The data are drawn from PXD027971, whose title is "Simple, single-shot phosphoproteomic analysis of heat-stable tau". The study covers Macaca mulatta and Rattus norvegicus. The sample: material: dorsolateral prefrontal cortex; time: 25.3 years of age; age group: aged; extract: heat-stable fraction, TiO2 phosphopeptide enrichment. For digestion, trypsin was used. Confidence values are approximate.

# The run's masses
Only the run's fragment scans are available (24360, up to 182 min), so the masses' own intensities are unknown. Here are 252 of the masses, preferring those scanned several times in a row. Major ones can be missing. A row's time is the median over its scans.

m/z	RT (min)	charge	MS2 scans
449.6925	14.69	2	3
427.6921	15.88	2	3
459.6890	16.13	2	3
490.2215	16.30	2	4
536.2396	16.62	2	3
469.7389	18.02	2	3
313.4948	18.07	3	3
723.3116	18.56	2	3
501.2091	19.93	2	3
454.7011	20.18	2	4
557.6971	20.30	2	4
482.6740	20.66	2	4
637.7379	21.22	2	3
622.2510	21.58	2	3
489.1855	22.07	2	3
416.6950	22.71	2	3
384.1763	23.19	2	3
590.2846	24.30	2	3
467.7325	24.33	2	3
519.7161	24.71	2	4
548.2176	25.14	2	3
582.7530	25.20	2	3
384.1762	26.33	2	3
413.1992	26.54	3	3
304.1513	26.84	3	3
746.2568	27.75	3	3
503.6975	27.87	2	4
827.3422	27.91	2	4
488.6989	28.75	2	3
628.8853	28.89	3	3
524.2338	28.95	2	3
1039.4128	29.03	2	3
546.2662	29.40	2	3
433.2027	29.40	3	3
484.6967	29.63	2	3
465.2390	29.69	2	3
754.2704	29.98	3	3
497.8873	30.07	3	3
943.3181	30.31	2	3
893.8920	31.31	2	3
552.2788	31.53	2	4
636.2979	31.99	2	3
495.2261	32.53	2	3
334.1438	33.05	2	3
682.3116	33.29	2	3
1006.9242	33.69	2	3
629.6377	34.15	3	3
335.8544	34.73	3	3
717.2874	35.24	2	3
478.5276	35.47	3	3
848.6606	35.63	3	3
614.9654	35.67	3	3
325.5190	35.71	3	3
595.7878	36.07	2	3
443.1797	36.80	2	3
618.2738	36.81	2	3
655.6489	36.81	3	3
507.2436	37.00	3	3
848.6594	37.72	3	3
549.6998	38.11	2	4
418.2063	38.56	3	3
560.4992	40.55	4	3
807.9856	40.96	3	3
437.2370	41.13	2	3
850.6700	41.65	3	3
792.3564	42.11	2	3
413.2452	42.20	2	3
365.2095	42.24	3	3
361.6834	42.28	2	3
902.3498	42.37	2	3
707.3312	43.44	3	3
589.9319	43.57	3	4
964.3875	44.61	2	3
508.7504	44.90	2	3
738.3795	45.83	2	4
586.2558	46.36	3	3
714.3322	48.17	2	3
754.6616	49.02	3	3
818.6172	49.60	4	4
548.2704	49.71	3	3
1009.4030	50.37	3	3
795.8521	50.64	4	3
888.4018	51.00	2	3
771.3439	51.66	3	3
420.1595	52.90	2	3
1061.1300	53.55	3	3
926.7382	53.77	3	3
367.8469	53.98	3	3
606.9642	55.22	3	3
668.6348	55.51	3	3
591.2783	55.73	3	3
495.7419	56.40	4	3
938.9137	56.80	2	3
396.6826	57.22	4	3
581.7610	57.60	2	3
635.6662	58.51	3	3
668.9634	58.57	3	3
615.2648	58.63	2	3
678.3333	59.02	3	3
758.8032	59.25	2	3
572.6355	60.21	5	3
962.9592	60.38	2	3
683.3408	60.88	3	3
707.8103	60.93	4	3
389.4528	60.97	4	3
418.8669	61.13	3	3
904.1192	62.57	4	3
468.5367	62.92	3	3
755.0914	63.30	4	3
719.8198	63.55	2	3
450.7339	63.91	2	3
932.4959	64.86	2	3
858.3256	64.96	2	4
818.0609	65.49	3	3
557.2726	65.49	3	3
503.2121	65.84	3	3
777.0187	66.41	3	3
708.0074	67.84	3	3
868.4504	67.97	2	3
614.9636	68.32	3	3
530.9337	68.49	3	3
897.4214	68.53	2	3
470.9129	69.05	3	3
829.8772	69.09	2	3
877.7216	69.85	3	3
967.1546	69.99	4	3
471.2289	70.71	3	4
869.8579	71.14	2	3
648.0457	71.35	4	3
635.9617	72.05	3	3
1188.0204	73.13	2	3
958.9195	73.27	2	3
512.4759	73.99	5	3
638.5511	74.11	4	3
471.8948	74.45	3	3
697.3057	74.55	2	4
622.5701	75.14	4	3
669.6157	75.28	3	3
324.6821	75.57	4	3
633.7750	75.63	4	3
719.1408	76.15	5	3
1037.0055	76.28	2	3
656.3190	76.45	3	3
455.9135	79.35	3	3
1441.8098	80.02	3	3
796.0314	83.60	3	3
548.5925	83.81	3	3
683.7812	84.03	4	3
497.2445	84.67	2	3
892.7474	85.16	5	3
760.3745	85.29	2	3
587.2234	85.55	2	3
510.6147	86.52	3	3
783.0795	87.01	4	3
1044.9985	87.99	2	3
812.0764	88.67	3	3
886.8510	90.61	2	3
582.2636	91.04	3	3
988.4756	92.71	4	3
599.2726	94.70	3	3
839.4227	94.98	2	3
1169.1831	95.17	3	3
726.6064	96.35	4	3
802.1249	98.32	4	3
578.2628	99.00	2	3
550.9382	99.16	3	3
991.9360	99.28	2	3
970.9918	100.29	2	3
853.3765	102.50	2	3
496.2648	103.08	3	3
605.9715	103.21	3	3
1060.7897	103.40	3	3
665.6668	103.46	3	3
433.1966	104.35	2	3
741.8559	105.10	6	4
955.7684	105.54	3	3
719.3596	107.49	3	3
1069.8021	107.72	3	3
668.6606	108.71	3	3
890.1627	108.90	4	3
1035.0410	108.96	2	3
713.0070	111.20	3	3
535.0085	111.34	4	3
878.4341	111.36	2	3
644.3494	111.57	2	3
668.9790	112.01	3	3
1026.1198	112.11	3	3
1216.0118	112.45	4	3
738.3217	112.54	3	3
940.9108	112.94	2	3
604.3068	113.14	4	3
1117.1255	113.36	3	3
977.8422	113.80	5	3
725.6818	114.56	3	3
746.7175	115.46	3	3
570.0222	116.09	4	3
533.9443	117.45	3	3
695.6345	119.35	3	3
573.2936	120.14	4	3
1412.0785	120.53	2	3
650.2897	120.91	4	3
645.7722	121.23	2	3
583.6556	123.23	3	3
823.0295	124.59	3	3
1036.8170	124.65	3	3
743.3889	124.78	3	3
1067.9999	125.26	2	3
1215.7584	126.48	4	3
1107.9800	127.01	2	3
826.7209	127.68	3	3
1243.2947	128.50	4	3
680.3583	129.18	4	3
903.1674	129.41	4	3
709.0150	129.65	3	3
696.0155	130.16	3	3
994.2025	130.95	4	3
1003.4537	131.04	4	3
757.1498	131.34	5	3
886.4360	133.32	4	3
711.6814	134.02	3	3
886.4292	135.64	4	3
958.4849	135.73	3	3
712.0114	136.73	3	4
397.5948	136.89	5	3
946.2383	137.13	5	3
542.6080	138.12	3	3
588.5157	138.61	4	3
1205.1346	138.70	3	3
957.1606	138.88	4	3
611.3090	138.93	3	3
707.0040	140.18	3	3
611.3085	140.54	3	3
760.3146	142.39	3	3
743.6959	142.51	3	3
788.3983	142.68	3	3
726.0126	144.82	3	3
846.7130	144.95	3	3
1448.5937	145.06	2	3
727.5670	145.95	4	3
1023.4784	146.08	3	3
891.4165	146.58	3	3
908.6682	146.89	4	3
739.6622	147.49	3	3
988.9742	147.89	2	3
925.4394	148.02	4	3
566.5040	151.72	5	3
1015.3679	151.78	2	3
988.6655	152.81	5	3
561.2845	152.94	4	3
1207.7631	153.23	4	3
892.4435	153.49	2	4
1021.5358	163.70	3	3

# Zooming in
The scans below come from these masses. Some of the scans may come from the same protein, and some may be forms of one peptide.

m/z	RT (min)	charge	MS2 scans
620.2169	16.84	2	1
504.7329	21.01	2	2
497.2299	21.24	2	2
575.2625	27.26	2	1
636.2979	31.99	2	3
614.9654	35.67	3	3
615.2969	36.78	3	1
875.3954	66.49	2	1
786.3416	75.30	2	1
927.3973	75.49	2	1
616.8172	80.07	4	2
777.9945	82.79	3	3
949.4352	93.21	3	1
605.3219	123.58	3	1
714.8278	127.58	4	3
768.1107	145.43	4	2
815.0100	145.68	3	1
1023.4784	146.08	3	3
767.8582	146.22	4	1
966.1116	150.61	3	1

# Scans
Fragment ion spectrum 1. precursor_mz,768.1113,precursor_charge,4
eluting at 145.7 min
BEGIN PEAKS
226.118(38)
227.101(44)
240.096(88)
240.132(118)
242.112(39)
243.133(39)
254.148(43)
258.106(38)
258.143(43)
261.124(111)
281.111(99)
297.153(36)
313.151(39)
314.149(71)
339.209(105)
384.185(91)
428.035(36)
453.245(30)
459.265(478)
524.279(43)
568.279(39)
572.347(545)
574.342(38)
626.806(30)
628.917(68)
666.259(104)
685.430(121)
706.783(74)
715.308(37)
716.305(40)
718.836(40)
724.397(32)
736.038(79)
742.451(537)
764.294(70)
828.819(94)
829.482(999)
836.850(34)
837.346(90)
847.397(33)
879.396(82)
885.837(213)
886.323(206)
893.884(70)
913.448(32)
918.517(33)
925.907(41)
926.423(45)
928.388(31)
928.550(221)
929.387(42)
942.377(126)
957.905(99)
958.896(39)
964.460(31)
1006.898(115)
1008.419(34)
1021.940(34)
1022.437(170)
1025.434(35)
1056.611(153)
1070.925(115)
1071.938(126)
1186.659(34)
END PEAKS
Peaks accounted for: 459.265 is y4 | 572.347 is y5 | 685.430 is y6 | 742.451 is y7 | 829.482 is y8 | 928.550 is y9 | 1056.611 is y10 | 666.259 is b5 | 1022.437 is b8 | 706.783 is b11^2 | 764.294 is b12^2 | 828.819 is b13^2 | 885.837 is b14^2 | 942.377 is b15^2 | 1006.898 is b16^2 | 1070.925 is b17^2 | 339.209 is b3-H3PO4 | 568.279 is b5-H3PO4 | 715.308 is b12-H3PO4^2 | 836.850 is b14-H3PO4^2 | 957.905 is b16-H3PO4^2 | 1021.940 is b17-H3PO4^2 | 240.096 is int. EQ-H2O | 240.132 is int. SGI-H2O | 243.133 is int. LE | 258.106 is int. EQ | 258.143 is int. SGI | 837.346 is b14-H3PO4^2+i
Interpretation: RVT[Phospho]NDARENEM[Oxidation]DENLEQVSGIIGNLR via the M+1 peak, 99%

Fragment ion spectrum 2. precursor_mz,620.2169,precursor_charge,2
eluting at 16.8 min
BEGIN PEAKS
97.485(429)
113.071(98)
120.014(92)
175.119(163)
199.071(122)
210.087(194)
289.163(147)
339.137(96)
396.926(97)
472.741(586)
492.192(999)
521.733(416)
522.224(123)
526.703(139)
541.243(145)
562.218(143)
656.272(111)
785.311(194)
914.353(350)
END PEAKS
Peaks accounted for: 175.119 is y1 | 289.163 is y2 | 541.243 is y4 | 656.272 is y5 | 785.311 is y6 | 914.353 is y7 | 492.192 is y8-H3PO4^2
Interpretation: ASS[Phospho]EEDDHNR, 95%

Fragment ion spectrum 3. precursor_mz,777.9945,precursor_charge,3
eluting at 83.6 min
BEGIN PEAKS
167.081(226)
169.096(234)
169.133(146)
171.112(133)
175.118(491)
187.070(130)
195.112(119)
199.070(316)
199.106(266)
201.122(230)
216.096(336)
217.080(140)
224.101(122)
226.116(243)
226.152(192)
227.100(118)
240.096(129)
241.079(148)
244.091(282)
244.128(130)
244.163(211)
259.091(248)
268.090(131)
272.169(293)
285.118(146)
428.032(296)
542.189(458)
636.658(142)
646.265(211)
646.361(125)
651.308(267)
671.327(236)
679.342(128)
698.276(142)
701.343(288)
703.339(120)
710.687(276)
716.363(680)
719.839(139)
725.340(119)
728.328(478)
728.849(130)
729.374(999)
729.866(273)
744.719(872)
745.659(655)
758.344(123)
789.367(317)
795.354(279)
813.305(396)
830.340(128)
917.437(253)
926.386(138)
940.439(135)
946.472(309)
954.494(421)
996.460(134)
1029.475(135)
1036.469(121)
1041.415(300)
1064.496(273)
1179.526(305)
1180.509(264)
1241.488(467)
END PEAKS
Peaks accounted for: 175.118 is y1 | 789.367 is y6 | 917.437 is y7 | 1064.496 is y8 | 1179.526 is y9 | 217.080 is b2 | 646.265 is b6 | 199.070 is b2-H2O | 830.340 is b8-H3PO4
Interpretation: TDRGTDDS[Phospho]PKDFQEDLQER, 85%

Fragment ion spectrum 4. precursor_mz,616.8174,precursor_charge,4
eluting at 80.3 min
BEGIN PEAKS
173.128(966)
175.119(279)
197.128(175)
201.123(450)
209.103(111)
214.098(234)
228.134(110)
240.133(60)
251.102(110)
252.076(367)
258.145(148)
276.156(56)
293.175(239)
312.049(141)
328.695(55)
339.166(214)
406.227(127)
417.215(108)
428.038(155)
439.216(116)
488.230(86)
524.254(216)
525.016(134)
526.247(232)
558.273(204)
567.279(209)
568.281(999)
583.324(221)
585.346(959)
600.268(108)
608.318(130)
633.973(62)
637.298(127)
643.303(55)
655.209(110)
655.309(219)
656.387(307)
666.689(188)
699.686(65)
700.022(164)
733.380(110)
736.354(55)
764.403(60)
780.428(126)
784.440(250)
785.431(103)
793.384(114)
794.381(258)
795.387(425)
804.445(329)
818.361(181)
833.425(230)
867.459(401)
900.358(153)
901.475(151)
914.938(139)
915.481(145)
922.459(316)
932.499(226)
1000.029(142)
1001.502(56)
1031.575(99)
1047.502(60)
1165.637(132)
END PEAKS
Peaks accounted for: 175.119 is y1 | 585.346 is y5 | 293.175 is y5^2 | 656.387 is y6 | 328.695 is y6^2 | 784.440 is y7 | 1165.637 is y12 | 583.324 is y12^2 | 914.938 is y17^2 | 633.973 is y18^3 | 201.123 is b2 | 901.475 is y18-H3PO4^2 | 173.128 is a2 | 228.134 is int. GGL
Interpretation: SLPAPVAQRPDS[Phospho]PGGGLQAPGQKR, 90%

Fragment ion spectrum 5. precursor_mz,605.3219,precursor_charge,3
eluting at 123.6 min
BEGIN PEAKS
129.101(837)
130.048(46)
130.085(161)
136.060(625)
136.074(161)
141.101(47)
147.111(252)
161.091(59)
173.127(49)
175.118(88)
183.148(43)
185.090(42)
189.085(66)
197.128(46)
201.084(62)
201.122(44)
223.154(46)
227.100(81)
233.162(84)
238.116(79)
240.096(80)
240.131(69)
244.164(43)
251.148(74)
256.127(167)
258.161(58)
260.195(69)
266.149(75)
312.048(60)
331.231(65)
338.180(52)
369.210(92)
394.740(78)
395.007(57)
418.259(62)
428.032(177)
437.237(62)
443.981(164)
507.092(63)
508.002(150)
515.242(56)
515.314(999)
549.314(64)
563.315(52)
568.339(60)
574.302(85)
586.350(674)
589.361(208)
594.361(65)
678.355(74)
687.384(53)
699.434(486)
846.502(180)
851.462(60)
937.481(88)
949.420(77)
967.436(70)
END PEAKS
Peaks accounted for: 147.111 is y1 | 260.195 is y2 | 331.231 is y3 | 418.259 is y4 | 515.314 is y5 | 258.161 is y5^2 | 586.350 is y6 | 699.434 is y7 | 846.502 is y8 | 189.085 is b2 | 967.436 is b9 | 129.101 is y1-H2O | 130.085 is y1-NH3 | 201.122 is y4-NH3^2 | 568.339 is y6-H2O | 161.091 is a2 | 185.090 is int. PS | 197.128 is int. PV | 238.116 is int. APS-H2O | 256.127 is int. APS | 369.210 is int. LAPS
Interpretation: TSS[Phospho]PVKSSLFLAPSALK via the M+1 peak, 70%; else TSSPVKS[Phospho]SLFLAPSALK via the M+1 peak, 15%; else TSSPVKSS[Phospho]LFLAPSALK via the M+1 peak, 10%

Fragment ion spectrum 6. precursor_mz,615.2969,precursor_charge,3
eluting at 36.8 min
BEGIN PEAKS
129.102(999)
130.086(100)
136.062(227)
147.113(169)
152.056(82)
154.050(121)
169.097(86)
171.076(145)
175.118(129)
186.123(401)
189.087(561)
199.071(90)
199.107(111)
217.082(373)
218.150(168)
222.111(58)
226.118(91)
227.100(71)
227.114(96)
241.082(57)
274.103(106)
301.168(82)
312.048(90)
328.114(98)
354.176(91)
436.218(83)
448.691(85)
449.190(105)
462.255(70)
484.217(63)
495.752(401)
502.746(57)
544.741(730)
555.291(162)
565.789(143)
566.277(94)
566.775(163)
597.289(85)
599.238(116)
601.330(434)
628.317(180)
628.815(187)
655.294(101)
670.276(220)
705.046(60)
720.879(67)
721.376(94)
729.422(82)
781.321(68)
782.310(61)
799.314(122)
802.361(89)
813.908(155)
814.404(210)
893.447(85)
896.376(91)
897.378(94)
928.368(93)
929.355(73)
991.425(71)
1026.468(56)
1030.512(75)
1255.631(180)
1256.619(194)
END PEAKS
Peaks accounted for: 147.113 is y1 | 218.150 is y2 | 601.330 is y6 | 301.168 is y6^2 | 729.422 is y7 | 1030.512 is y10 | 1255.631 is y12 | 628.317 is y12^2 | 720.879 is y14^2 | 813.908 is y16^2 | 217.082 is b2 | 274.103 is b3 | 129.102 is y1-H2O | 130.086 is y1-NH3 | 199.071 is b2-H2O | 189.087 is a2 | 628.815 is y12^2+i | 721.376 is y14^2+i | 814.404 is y16^2+i
Interpretation: SEGEGKPQGEDKPASQAK via the M+1 peak, 90%

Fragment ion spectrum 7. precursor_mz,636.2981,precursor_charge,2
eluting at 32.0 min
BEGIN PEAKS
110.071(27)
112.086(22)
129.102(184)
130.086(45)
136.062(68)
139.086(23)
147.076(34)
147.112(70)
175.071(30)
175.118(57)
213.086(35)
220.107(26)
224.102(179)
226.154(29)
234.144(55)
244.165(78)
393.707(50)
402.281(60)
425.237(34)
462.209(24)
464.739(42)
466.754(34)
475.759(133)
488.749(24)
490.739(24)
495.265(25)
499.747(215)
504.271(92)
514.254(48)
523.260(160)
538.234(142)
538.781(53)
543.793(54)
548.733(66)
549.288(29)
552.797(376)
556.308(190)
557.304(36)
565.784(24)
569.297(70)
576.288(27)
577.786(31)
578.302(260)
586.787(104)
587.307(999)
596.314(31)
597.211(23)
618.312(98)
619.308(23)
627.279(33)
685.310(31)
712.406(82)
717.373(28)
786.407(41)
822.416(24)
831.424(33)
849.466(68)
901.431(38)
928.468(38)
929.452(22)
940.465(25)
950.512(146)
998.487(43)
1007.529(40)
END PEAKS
Peaks accounted for: 147.112 is y1 | 234.144 is y2 | 556.308 is y6 | 712.406 is y7 | 849.466 is y8 | 425.237 is y8^2 | 950.512 is y9 | 475.759 is y9^2 | 1007.529 is y10 | 504.271 is y10^2 | 552.797 is y11^2 | 129.102 is y1-H2O | 130.086 is y1-NH3 | 466.754 is y9-H2O^2 | 495.265 is y10-H2O^2 | 543.793 is y11-H2O^2 | 224.102 is b3-H3PO4 | 462.209 is b5-H3PO4 | 618.312 is b6-H3PO4 | 940.465 is b10-H3PO4 | 514.254 is b11-H3PO4^2 | 587.307 is precursor-H3PO4^2 | 549.288 is int. PGTHR | 110.071 is Imm-H | 112.086 is Imm-R-NH3
Interpretation: S[Phospho]PGTHRPPGASK, 99%

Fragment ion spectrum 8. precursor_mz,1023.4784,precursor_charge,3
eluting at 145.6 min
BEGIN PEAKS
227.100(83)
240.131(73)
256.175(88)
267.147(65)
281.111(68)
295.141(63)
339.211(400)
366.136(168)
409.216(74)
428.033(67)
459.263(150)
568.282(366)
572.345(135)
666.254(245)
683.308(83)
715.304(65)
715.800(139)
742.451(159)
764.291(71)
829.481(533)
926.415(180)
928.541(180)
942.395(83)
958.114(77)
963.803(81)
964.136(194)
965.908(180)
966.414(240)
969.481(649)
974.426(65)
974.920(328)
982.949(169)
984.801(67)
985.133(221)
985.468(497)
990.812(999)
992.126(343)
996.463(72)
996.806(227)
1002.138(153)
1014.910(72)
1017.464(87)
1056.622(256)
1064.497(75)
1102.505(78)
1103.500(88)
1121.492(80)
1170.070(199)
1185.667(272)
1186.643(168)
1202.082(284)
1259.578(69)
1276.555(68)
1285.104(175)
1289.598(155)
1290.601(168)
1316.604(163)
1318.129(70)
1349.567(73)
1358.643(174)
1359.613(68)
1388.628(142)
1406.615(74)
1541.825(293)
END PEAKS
Peaks accounted for: 459.263 is y4 | 572.345 is y5 | 742.451 is y7 | 829.481 is y8 | 928.541 is y9 | 1541.825 is y14 | 1202.082 is y21^2 | 1259.578 is y22^2 | 1316.604 is y23^2 | 256.175 is b2 | 666.254 is b5 | 764.291 is b12^2 | 1170.070 is y21-CH4SO^2 | 339.211 is b3-H3PO4 | 568.282 is b5-H3PO4 | 715.304 is b12-H3PO4^2 | 1285.104 is b23-H3PO4^2 | 990.812 is precursor-H3PO4^3 | 1002.138 is precursor-CH4SO^3 | 1017.464 is precursor-H2O^3
Interpretation: RVT[Phospho]NDARENEM[Oxidation]DENLEQVSGIIGNLR, 99%

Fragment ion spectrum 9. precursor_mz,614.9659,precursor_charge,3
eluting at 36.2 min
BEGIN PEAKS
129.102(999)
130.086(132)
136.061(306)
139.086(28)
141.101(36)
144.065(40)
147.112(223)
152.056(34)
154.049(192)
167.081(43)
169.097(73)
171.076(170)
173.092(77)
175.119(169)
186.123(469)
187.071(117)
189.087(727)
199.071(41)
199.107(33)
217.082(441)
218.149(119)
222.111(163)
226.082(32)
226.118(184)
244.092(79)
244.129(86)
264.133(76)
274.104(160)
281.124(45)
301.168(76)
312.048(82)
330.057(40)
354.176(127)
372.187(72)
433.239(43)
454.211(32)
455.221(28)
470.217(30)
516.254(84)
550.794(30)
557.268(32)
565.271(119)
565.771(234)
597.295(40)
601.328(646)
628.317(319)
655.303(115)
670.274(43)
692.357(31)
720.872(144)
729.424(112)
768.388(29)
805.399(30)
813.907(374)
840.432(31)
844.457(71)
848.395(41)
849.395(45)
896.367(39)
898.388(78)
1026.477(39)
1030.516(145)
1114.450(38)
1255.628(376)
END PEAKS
Peaks accounted for: 147.112 is y1 | 218.149 is y2 | 433.239 is y4 | 601.328 is y6 | 301.168 is y6^2 | 729.424 is y7 | 844.457 is y8 | 1030.516 is y10 | 1255.628 is y12 | 628.317 is y12^2 | 692.357 is y13^2 | 720.872 is y14^2 | 813.907 is y16^2 | 217.082 is b2 | 274.104 is b3 | 1114.450 is b11 | 129.102 is y1-H2O | 130.086 is y1-NH3 | 244.129 is y5-NH3^2 | 805.399 is y16-NH3^2 | 199.071 is b2-H2O | 189.087 is a2 | 141.101 is int. PA-CO | 169.097 is int. PA | 186.123 is int. GK | 187.071 is int. EG | 226.082 is int. GEG-H2O | 226.118 is int. PQ | 244.092 is int. GEG | 372.187 is int. GEGK | 455.221 is int. PASQA | 655.303 is int. PQGEDK
Interpretation: SEGEGKPQGEDKPASQAK, 99%

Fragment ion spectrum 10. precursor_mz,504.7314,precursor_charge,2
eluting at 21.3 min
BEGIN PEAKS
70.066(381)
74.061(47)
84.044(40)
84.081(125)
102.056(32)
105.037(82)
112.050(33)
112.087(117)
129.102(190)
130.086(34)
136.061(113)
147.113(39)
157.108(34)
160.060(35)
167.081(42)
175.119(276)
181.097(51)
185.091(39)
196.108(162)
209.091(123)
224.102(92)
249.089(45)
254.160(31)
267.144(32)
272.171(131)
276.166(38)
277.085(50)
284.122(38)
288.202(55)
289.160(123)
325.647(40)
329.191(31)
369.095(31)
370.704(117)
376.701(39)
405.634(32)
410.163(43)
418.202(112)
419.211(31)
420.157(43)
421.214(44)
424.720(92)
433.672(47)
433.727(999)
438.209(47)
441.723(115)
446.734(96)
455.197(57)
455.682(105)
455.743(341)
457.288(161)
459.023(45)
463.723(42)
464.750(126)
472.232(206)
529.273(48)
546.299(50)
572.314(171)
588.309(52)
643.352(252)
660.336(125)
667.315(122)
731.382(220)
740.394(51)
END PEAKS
Peaks accounted for: 175.119 is y1 | 272.171 is y2 | 457.288 is y4 | 572.314 is y5 | 643.352 is y6 | 370.704 is y7^2 | 157.108 is y1-H2O | 254.160 is y2-H2O | 74.061 is a1 | 455.743 is precursor-H3PO4^2 | 284.122 is int. PAD | 70.066 is Imm-P | 84.081 is Imm-K-NH3 | 112.087 is Imm-R-NH3
Interpretation: TS[Phospho]PADGKPR, 70%; else T[Phospho]SPADGKPR, 25%

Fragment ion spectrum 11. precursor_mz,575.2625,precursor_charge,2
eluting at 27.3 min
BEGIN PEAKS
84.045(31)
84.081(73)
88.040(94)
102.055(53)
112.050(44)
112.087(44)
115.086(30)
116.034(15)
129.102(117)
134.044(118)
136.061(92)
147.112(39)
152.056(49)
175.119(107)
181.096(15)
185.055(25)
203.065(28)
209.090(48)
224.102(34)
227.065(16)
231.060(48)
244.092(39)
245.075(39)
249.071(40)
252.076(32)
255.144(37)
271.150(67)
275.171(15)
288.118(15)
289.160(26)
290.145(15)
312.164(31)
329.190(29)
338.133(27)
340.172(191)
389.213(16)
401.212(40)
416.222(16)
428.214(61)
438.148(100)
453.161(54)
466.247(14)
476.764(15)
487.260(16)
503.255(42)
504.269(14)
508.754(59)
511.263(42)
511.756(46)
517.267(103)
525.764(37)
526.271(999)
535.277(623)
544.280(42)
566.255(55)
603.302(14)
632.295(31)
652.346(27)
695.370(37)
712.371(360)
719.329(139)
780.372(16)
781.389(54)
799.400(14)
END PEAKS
Peaks accounted for: 175.119 is y1 | 329.190 is y3 | 416.222 is y4 | 487.260 is y5 | 544.280 is y6 | 712.371 is y8 | 271.150 is b3 | 438.148 is b4 | 255.144 is y2-NH3 | 312.164 is y3-NH3 | 781.389 is y9-H3PO4 | 340.172 is b4-H3PO4 | 780.372 is b10-H3PO4 | 526.271 is precursor-H3PO4^2 | 566.255 is precursor-H2O^2 | 112.087 is Imm-R-NH3
Interpretation: GGRS[Phospho]PAGASGPR, 99%

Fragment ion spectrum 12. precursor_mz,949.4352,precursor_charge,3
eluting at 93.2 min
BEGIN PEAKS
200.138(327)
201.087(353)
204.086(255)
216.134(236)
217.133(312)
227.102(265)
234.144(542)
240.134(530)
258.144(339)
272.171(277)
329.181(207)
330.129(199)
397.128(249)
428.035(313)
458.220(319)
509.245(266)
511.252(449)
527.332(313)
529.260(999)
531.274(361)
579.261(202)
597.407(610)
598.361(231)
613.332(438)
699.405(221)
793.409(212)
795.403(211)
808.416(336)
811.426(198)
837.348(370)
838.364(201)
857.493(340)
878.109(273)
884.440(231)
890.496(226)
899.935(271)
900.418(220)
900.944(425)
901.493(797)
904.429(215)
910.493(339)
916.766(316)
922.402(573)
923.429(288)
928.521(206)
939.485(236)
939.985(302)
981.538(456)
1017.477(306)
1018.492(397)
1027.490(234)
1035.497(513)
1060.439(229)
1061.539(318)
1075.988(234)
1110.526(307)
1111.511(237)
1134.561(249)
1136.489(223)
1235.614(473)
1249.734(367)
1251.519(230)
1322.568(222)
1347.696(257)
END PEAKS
Peaks accounted for: 234.144 is y2 | 579.261 is y5 | 922.402 is y8 | 1035.497 is y9 | 1134.561 is y10 | 1235.614 is y11 | 795.403 is y14^2 | 1027.490 is y18^2 | 201.087 is b2 | 330.129 is b3 | 458.220 is b4 | 529.260 is b5 | 216.134 is y2-H2O | 1017.477 is y9-H2O | 509.245 is y9-H2O^2 | 1018.492 is y18-H2O^2 | 1110.526 is y20-H3PO4^2 | 511.252 is b5-H2O | 808.416 is b8-H3PO4 | 916.766 is precursor-H3PO4^3 | 329.181 is int. EKA
Interpretation: AEEKAPS[Phospho]LPSS[Phospho]PEKTVLSQQTEDSK, 50%; else AEEKAPS[Phospho]LPS[Phospho]SPEKTVLSQQTEDSK, 25%; else AEEKAPSLPS[Phospho]S[Phospho]PEKTVLSQQTEDSK, 15%

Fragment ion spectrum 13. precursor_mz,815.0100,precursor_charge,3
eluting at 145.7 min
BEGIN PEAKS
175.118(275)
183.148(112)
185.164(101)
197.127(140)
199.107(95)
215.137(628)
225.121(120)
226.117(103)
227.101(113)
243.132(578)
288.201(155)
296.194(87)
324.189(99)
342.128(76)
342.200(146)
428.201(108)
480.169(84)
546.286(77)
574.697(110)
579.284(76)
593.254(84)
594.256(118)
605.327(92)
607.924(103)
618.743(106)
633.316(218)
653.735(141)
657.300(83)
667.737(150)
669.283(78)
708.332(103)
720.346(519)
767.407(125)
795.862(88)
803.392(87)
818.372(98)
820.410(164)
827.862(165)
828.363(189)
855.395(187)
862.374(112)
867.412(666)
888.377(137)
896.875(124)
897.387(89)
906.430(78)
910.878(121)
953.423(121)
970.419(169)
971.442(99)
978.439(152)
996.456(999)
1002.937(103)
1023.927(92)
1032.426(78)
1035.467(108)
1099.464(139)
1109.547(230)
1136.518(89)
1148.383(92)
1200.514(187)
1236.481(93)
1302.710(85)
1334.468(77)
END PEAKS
Peaks accounted for: 175.118 is y1 | 288.201 is y2 | 546.286 is y4 | 633.316 is y5 | 720.346 is y6 | 867.412 is y7 | 996.456 is y8 | 1109.547 is y9 | 827.862 is y13^2 | 1148.383 is b10 | 574.697 is b10^2 | 1334.468 is b11 | 667.737 is b11^2 | 978.439 is y8-H2O | 594.256 is b6-H3PO4 | 1236.481 is b11-H3PO4 | 618.743 is b11-H3PO4^2 | 199.107 is int. PE-CO | 215.137 is int. IE-CO | 225.121 is int. IE-H2O | 227.101 is int. PE | 243.132 is int. IE | 342.128 is int. PED | 828.363 is y13^2+i
Interpretation: SDKGHS[Phospho]PEDDWIEFSSEEIR, 80%; else S[Phospho]DKGHSPEDDWIEFSSEEIR, 15%

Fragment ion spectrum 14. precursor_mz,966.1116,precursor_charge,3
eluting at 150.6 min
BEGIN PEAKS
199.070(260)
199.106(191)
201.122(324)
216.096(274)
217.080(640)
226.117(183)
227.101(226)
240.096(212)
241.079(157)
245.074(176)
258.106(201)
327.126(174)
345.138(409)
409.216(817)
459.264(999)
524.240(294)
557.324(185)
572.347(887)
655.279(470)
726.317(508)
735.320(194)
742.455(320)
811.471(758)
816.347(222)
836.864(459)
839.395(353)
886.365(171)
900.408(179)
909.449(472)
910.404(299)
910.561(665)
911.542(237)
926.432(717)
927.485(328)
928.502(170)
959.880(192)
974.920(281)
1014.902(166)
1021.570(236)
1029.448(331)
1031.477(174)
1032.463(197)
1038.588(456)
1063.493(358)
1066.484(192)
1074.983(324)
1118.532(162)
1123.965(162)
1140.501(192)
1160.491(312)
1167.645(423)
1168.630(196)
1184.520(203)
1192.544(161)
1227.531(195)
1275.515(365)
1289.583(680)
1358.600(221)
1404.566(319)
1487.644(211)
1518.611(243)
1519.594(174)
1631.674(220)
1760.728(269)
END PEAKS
Compared with scan 8, the neutral mass is about 172.10 Da lighter. Recurring here: scan 8's y4, y5 and y7.
Peaks accounted for: 459.264 is y4 | 572.347 is y5 | 742.455 is y7 | 909.449 is y8 | 201.122 is b2 | 900.408 is b8 | 1029.448 is b9 | 1160.491 is b10 | 1275.515 is b11 | 1404.566 is b12 | 1518.611 is b13 | 1631.674 is b14 | 816.347 is b14^2 | 1760.728 is b15 | 811.471 is y8-H3PO4 | 1038.588 is y10-H3PO4 | 1167.645 is y11-H3PO4
Interpretation: VTNDARENEMDENLEQVS[Phospho]GIIGNLR, 99%

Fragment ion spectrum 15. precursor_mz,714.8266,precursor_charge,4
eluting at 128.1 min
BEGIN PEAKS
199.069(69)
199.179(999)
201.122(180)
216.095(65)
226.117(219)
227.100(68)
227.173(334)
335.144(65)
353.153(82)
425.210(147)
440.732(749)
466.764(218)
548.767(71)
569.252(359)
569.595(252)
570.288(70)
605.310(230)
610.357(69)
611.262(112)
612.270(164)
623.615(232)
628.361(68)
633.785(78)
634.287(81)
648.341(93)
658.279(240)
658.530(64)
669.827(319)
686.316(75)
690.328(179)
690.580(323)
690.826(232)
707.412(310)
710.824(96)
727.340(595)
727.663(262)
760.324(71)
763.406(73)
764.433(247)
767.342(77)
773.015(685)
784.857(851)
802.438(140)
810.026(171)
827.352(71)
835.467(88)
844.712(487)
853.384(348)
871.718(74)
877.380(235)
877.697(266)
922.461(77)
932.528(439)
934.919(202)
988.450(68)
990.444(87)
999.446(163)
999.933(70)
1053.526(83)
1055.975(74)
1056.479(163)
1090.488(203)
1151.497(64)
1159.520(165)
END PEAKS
Peaks accounted for: 425.210 is y3 | 611.262 is y5 | 440.732 is y7^2 | 548.767 is y9^2 | 605.310 is y10^2 | 669.827 is y11^2 | 727.340 is y12^2 | 784.857 is y13^2 | 853.384 is y14^2 | 569.252 is y14^3 | 934.919 is y15^2 | 623.615 is y15^3 | 999.446 is y16^2 | 1055.975 is y17^2 | 877.380 is y21^3 | 658.279 is y21^4 | 227.173 is b2 | 988.450 is b8 | 1151.497 is b9 | 990.444 is y16-H2O^2 | 1090.488 is y18-H3PO4^2 | 648.341 is b6-H3PO4 | 1053.526 is b9-H3PO4 | 710.824 is b12-H3PO4^2 | 199.179 is a2 | 690.328 is precursor-H3PO4^4 | 201.122 is int. LS | 216.095 is int. SQ | 335.144 is int. SQH-H2O | 353.153 is int. SQH | 658.530 is y21^4+i | 690.580 is precursor-H3PO4^4+i | 690.826 is precursor-H3PO4^4+2i | 1056.479 is y17^2+i
Interpretation: LLSQHS[Phospho]IEYHDDELSELRGESYR, 85%; else LLS[Phospho]QHSIEYHDDELSELRGESYR, 15%

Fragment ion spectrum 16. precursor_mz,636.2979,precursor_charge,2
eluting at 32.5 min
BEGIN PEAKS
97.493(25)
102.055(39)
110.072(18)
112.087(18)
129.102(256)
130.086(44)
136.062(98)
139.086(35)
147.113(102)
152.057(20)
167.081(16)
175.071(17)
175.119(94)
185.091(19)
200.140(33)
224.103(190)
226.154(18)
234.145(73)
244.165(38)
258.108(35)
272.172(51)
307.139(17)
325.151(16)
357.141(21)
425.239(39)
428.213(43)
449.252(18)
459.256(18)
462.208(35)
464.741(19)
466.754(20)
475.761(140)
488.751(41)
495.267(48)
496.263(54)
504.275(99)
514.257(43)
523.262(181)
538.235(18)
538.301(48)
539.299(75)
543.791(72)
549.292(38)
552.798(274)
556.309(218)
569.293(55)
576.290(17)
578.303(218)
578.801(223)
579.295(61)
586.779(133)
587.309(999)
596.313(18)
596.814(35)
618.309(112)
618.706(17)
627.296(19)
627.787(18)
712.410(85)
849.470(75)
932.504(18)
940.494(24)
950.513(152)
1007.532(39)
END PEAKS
Same precursor as scan 7. Shared peaks include that scan's y7, y8, y8^2, y9, y9^2, y10, y10^2 and y11^2.
Peaks accounted for: 147.113 is y1 | 234.145 is y2 | 459.256 is y5 | 556.309 is y6 | 712.410 is y7 | 849.470 is y8 | 425.239 is y8^2 | 950.513 is y9 | 475.761 is y9^2 | 1007.532 is y10 | 504.275 is y10^2 | 552.798 is y11^2 | 129.102 is y1-H2O | 130.086 is y1-NH3 | 538.301 is y6-H2O | 932.504 is y9-H2O | 466.754 is y9-H2O^2 | 495.267 is y10-H2O^2 | 543.791 is y11-H2O^2 | 167.081 is b2-H3PO4 | 224.103 is b3-H3PO4 | 325.151 is b4-H3PO4 | 462.208 is b5-H3PO4 | 618.309 is b6-H3PO4 | 514.257 is b11-H3PO4^2 | 587.309 is precursor-H3PO4^2 | 627.296 is precursor-H2O^2 | 627.787 is precursor-NH3^2 | 549.292 is int. PGTHR | 110.072 is Imm-H | 112.087 is Imm-R-NH3
Interpretation: S[Phospho]PGTHRPPGASK, 99%

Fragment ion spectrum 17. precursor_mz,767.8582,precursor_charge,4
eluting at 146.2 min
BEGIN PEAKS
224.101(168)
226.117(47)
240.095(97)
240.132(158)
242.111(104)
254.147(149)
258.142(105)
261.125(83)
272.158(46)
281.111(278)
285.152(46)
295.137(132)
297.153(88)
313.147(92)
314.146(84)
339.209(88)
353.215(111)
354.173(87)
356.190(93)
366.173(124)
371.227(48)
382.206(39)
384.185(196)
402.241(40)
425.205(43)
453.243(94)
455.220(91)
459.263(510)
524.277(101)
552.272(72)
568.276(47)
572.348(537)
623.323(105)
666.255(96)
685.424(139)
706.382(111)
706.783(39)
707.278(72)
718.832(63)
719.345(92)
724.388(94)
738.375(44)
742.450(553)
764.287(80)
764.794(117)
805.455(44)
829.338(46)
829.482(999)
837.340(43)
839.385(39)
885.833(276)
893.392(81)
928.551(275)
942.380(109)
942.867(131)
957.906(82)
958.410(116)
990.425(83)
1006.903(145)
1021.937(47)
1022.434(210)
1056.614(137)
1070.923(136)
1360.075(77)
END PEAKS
Same neutral mass as scan 8, in a different charge state. Shared peaks include that scan's b5, b12^2, y4, y5, y7, y8 and y9.
Peaks accounted for: 402.241 is y3 | 459.263 is y4 | 572.348 is y5 | 685.424 is y6 | 742.450 is y7 | 829.482 is y8 | 928.551 is y9 | 1056.614 is y10 | 666.255 is b5 | 893.392 is b7 | 1022.434 is b8 | 706.783 is b11^2 | 764.287 is b12^2 | 885.833 is b14^2 | 942.380 is b15^2 | 1006.903 is b16^2 | 1070.923 is b17^2 | 339.209 is b3-H3PO4 | 568.276 is b5-H3PO4 | 957.906 is b16-H3PO4^2 | 1021.937 is b17-H3PO4^2 | 240.132 is int. SGI-H2O | 258.142 is int. SGI | 285.152 is int. IGN | 371.227 is int. SGII | 764.794 is b12^2+i | 958.410 is b16-H3PO4^2+i
Interpretation: RVT[Phospho]NDARENEM[Oxidation]DENLEQVSGIIGNLR, 99%

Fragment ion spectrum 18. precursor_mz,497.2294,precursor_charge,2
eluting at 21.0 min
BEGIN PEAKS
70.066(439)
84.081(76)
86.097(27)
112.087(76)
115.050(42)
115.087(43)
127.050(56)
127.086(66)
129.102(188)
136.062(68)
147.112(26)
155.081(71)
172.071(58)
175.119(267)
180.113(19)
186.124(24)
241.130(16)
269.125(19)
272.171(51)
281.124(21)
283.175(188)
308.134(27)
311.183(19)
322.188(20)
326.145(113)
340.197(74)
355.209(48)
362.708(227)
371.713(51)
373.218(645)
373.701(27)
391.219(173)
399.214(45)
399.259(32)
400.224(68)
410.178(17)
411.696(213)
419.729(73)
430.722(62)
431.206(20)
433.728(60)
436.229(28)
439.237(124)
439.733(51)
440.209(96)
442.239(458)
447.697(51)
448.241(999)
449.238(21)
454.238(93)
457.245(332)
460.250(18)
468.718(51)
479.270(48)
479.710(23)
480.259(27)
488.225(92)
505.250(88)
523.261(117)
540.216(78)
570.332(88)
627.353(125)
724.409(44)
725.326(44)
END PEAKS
Peaks accounted for: 175.119 is y1 | 373.218 is y3 | 540.216 is y4 | 725.326 is y6 | 411.696 is y7^2 | 440.209 is y8^2 | 468.718 is y9^2 | 115.050 is b2 | 172.071 is b3 | 269.125 is b4 | 326.145 is b5 | 454.238 is b6 | 355.209 is y3-H2O | 442.239 is y4-H3PO4 | 570.332 is y5-H3PO4 | 627.353 is y6-H3PO4 | 724.409 is y7-H3PO4 | 362.708 is y7-H3PO4^2 | 391.219 is y8-H3PO4^2 | 431.206 is y8-H2O^2 | 419.729 is y9-H3PO4^2 | 308.134 is b5-H2O | 436.229 is b6-H2O | 523.261 is b7-H3PO4 | 241.130 is a4 | 448.241 is precursor-H3PO4^2 | 488.225 is precursor-H2O^2 | 127.086 is int. GP-CO | 155.081 is int. GP | 186.124 is int. GK | 283.175 is int. PGK | 340.197 is int. GPGK | 70.066 is Imm-P | 84.081 is Imm-K-NH3 | 112.087 is Imm-R-NH3
Interpretation: GGGPGKS[Phospho]PTR, 99%

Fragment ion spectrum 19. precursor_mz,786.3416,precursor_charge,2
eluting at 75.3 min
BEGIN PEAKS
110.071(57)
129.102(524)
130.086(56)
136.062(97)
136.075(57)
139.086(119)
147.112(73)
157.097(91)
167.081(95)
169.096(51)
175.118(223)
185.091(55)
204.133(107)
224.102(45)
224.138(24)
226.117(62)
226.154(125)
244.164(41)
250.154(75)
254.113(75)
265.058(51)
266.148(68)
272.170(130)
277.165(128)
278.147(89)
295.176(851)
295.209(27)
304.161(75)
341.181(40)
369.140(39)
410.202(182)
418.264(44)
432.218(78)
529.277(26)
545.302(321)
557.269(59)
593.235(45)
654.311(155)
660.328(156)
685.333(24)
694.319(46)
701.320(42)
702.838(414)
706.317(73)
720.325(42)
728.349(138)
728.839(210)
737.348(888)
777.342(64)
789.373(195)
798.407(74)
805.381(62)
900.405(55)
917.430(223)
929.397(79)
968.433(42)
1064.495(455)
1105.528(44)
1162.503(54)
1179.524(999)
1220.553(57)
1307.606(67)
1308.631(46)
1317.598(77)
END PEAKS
Relative to scan 3, this peptide measures about 760.29 Da lighter. Recurring here: that scan's y1, y6, y7, y8 and y9.
Peaks accounted for: 175.118 is y1 | 304.161 is y2 | 432.218 is y3 | 545.302 is y4 | 660.328 is y5 | 789.373 is y6 | 917.430 is y7 | 1064.495 is y8 | 1179.524 is y9 | 654.311 is y10^2 | 702.838 is y11^2 | 265.058 is b2 | 900.405 is y7-NH3 | 1162.503 is y9-NH3 | 167.081 is b2-H3PO4 | 295.176 is b3-H3PO4 | 410.202 is b4-H3PO4 | 557.269 is b5-H3PO4 | 685.333 is b6-H3PO4 | 929.397 is b8-H3PO4 | 737.348 is precursor-H3PO4^2 | 226.154 is int. PK | 341.181 is int. PKD
Interpretation: S[Phospho]PKDFQEDLQER, 99%

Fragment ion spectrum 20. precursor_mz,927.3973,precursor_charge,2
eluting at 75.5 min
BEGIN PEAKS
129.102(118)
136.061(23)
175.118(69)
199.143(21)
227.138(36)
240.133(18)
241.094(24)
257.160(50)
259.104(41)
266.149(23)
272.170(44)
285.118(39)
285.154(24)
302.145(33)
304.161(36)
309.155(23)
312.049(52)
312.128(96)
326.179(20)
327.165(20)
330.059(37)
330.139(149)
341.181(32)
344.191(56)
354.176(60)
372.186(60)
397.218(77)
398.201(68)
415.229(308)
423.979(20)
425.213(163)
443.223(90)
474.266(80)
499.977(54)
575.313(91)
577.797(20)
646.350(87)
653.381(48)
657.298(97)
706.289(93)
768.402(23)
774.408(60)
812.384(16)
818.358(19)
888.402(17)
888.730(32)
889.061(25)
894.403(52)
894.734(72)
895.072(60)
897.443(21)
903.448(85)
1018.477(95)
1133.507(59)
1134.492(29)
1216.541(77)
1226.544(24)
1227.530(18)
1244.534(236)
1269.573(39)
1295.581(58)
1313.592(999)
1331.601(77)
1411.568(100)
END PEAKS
Peaks accounted for: 175.118 is y1 | 304.161 is y2 | 474.266 is y4 | 575.313 is y5 | 646.350 is y6 | 774.408 is y7 | 903.448 is y8 | 1018.477 is y9 | 1133.507 is y10 | 1411.568 is y12 | 706.289 is y12^2 | 330.139 is b5 | 443.223 is b6 | 1216.541 is y11-H3PO4 | 1313.592 is y12-H3PO4 | 657.298 is y12-H3PO4^2 | 312.128 is b5-H2O | 425.213 is b6-H2O | 302.145 is a5 | 415.229 is a6 | 259.104 is int. SGGG | 285.154 is int. GGGI
Interpretation: ASGGGIPT[Phospho]DDEQATGLER, 99%

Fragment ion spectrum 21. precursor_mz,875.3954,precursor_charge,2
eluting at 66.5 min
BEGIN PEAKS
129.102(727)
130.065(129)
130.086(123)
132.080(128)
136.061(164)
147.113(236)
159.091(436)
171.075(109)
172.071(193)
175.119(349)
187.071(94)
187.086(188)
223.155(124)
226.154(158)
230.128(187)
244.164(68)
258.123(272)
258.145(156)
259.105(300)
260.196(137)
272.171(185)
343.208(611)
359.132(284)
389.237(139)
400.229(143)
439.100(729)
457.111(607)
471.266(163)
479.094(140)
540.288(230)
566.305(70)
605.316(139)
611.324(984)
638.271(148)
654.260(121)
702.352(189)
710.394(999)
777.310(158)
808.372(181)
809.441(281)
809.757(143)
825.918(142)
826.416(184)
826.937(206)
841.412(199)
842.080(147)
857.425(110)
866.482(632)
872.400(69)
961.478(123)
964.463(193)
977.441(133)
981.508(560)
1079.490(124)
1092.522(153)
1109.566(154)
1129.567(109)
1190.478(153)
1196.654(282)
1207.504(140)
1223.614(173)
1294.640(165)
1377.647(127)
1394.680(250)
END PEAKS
Peaks accounted for: 175.119 is y1 | 343.208 is y3 | 471.266 is y4 | 638.271 is y5 | 808.372 is y7 | 964.463 is y9 | 1079.490 is y10 | 258.123 is b2 | 540.288 is y5-H3PO4 | 611.324 is y6-H3PO4 | 710.394 is y7-H3PO4 | 866.482 is y9-H3PO4 | 981.508 is y10-H3PO4 | 1109.566 is y11-H3PO4 | 1223.614 is y12-H3PO4 | 1394.680 is y14-H3PO4 | 654.260 is b6-NH3 | 230.128 is a2 | 172.071 is int. GN | 159.091 is Imm-W
Interpretation: AWGNNQDGVVAS[Phospho]QPAR, 90%

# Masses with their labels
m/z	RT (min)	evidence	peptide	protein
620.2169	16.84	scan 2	ASS[Phospho]EEDDHNR	Ankyrin-3 (G7N2F0)
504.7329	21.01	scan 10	TS[Phospho]PADGKPR (site uncertain)	Ankyrin-3 (G7N2F0)
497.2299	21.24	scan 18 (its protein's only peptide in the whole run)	GGGPGKS[Phospho]PTR	MZT2B (rests on one peptide)
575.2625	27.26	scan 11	GGRS[Phospho]PAGASGPR	HABP4
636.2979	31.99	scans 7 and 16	S[Phospho]PGTHRPPGASK	CCDC9
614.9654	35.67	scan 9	SEGEGKPQGEDKPASQAK	TCEAL6
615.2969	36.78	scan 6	SEGEGKPQGEDKPASQAK via the M+1 peak	TCEAL6
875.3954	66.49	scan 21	AWGNNQDGVVAS[Phospho]QPAR	SNAP25
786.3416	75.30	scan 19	S[Phospho]PKDFQEDLQER	TCEAL6
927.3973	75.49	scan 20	ASGGGIPT[Phospho]DDEQATGLER	Cytochrome c oxidase subunit 5B, mitochondrial (A0A5F8A157)
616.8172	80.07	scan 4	SLPAPVAQRPDS[Phospho]PGGGLQAPGQKR	HABP4
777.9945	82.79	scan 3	TDRGTDDS[Phospho]PKDFQEDLQER	TCEAL6
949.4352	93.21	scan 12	AEEKAPS[Phospho]LPSS[Phospho]PEKTVLSQQTEDSK (site uncertain)	Ankyrin-3 (G7N2F0)
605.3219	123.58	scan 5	TSS[Phospho]PVKSSLFLAPSALK via the M+1 peak (site uncertain)	Ankyrin-3 (G7N2F0)
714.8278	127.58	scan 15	LLSQHS[Phospho]IEYHDDELSELRGESYR (site uncertain)	Ankyrin-3 (G7N2F0)
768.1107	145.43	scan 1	RVT[Phospho]NDARENEM[Oxidation]DENLEQVSGIIGNLR via the M+1 peak	SNAP25
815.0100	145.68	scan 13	SDKGHS[Phospho]PEDDWIEFSSEEIR (site uncertain)	Ankyrin-3 (G7N2F0)
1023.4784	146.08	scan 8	RVT[Phospho]NDARENEM[Oxidation]DENLEQVSGIIGNLR	SNAP25
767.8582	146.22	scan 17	RVT[Phospho]NDARENEM[Oxidation]DENLEQVSGIIGNLR	SNAP25
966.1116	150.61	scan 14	VTNDARENEMDENLEQVS[Phospho]GIIGNLR	SNAP25

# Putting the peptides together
- Scans 1, 8, 14, 17 and 21: 3 peptides of Synaptosomal-associated protein 25 (SNAP25, P60877). These scans cover residues 104-119 and 136-161 of its 206 residues.
- Scans 2, 5, 10, 12, 13 and 15: 6 peptides of Ankyrin-3 (EGK_19834, G7N2F0). These scans cover residues 1872-1888, 1979-1998, 2223-2232, 2440-2462, 2662-2686 and 4331-4339 of its 4376 residues.
- Scans 3, 6, 9 and 19: 3 peptides of Transcription elongation factor A like 6 (TCEAL6, F6V1R2). These scans cover residues 72-89 and 114-132 of its 200 residues.
- Scans 4 and 11: 2 peptides of Hyaluronan binding protein 4 (HABP4, A0A5F7ZB11). These scans cover residues 72-83 and 98-121 of its 414 residues.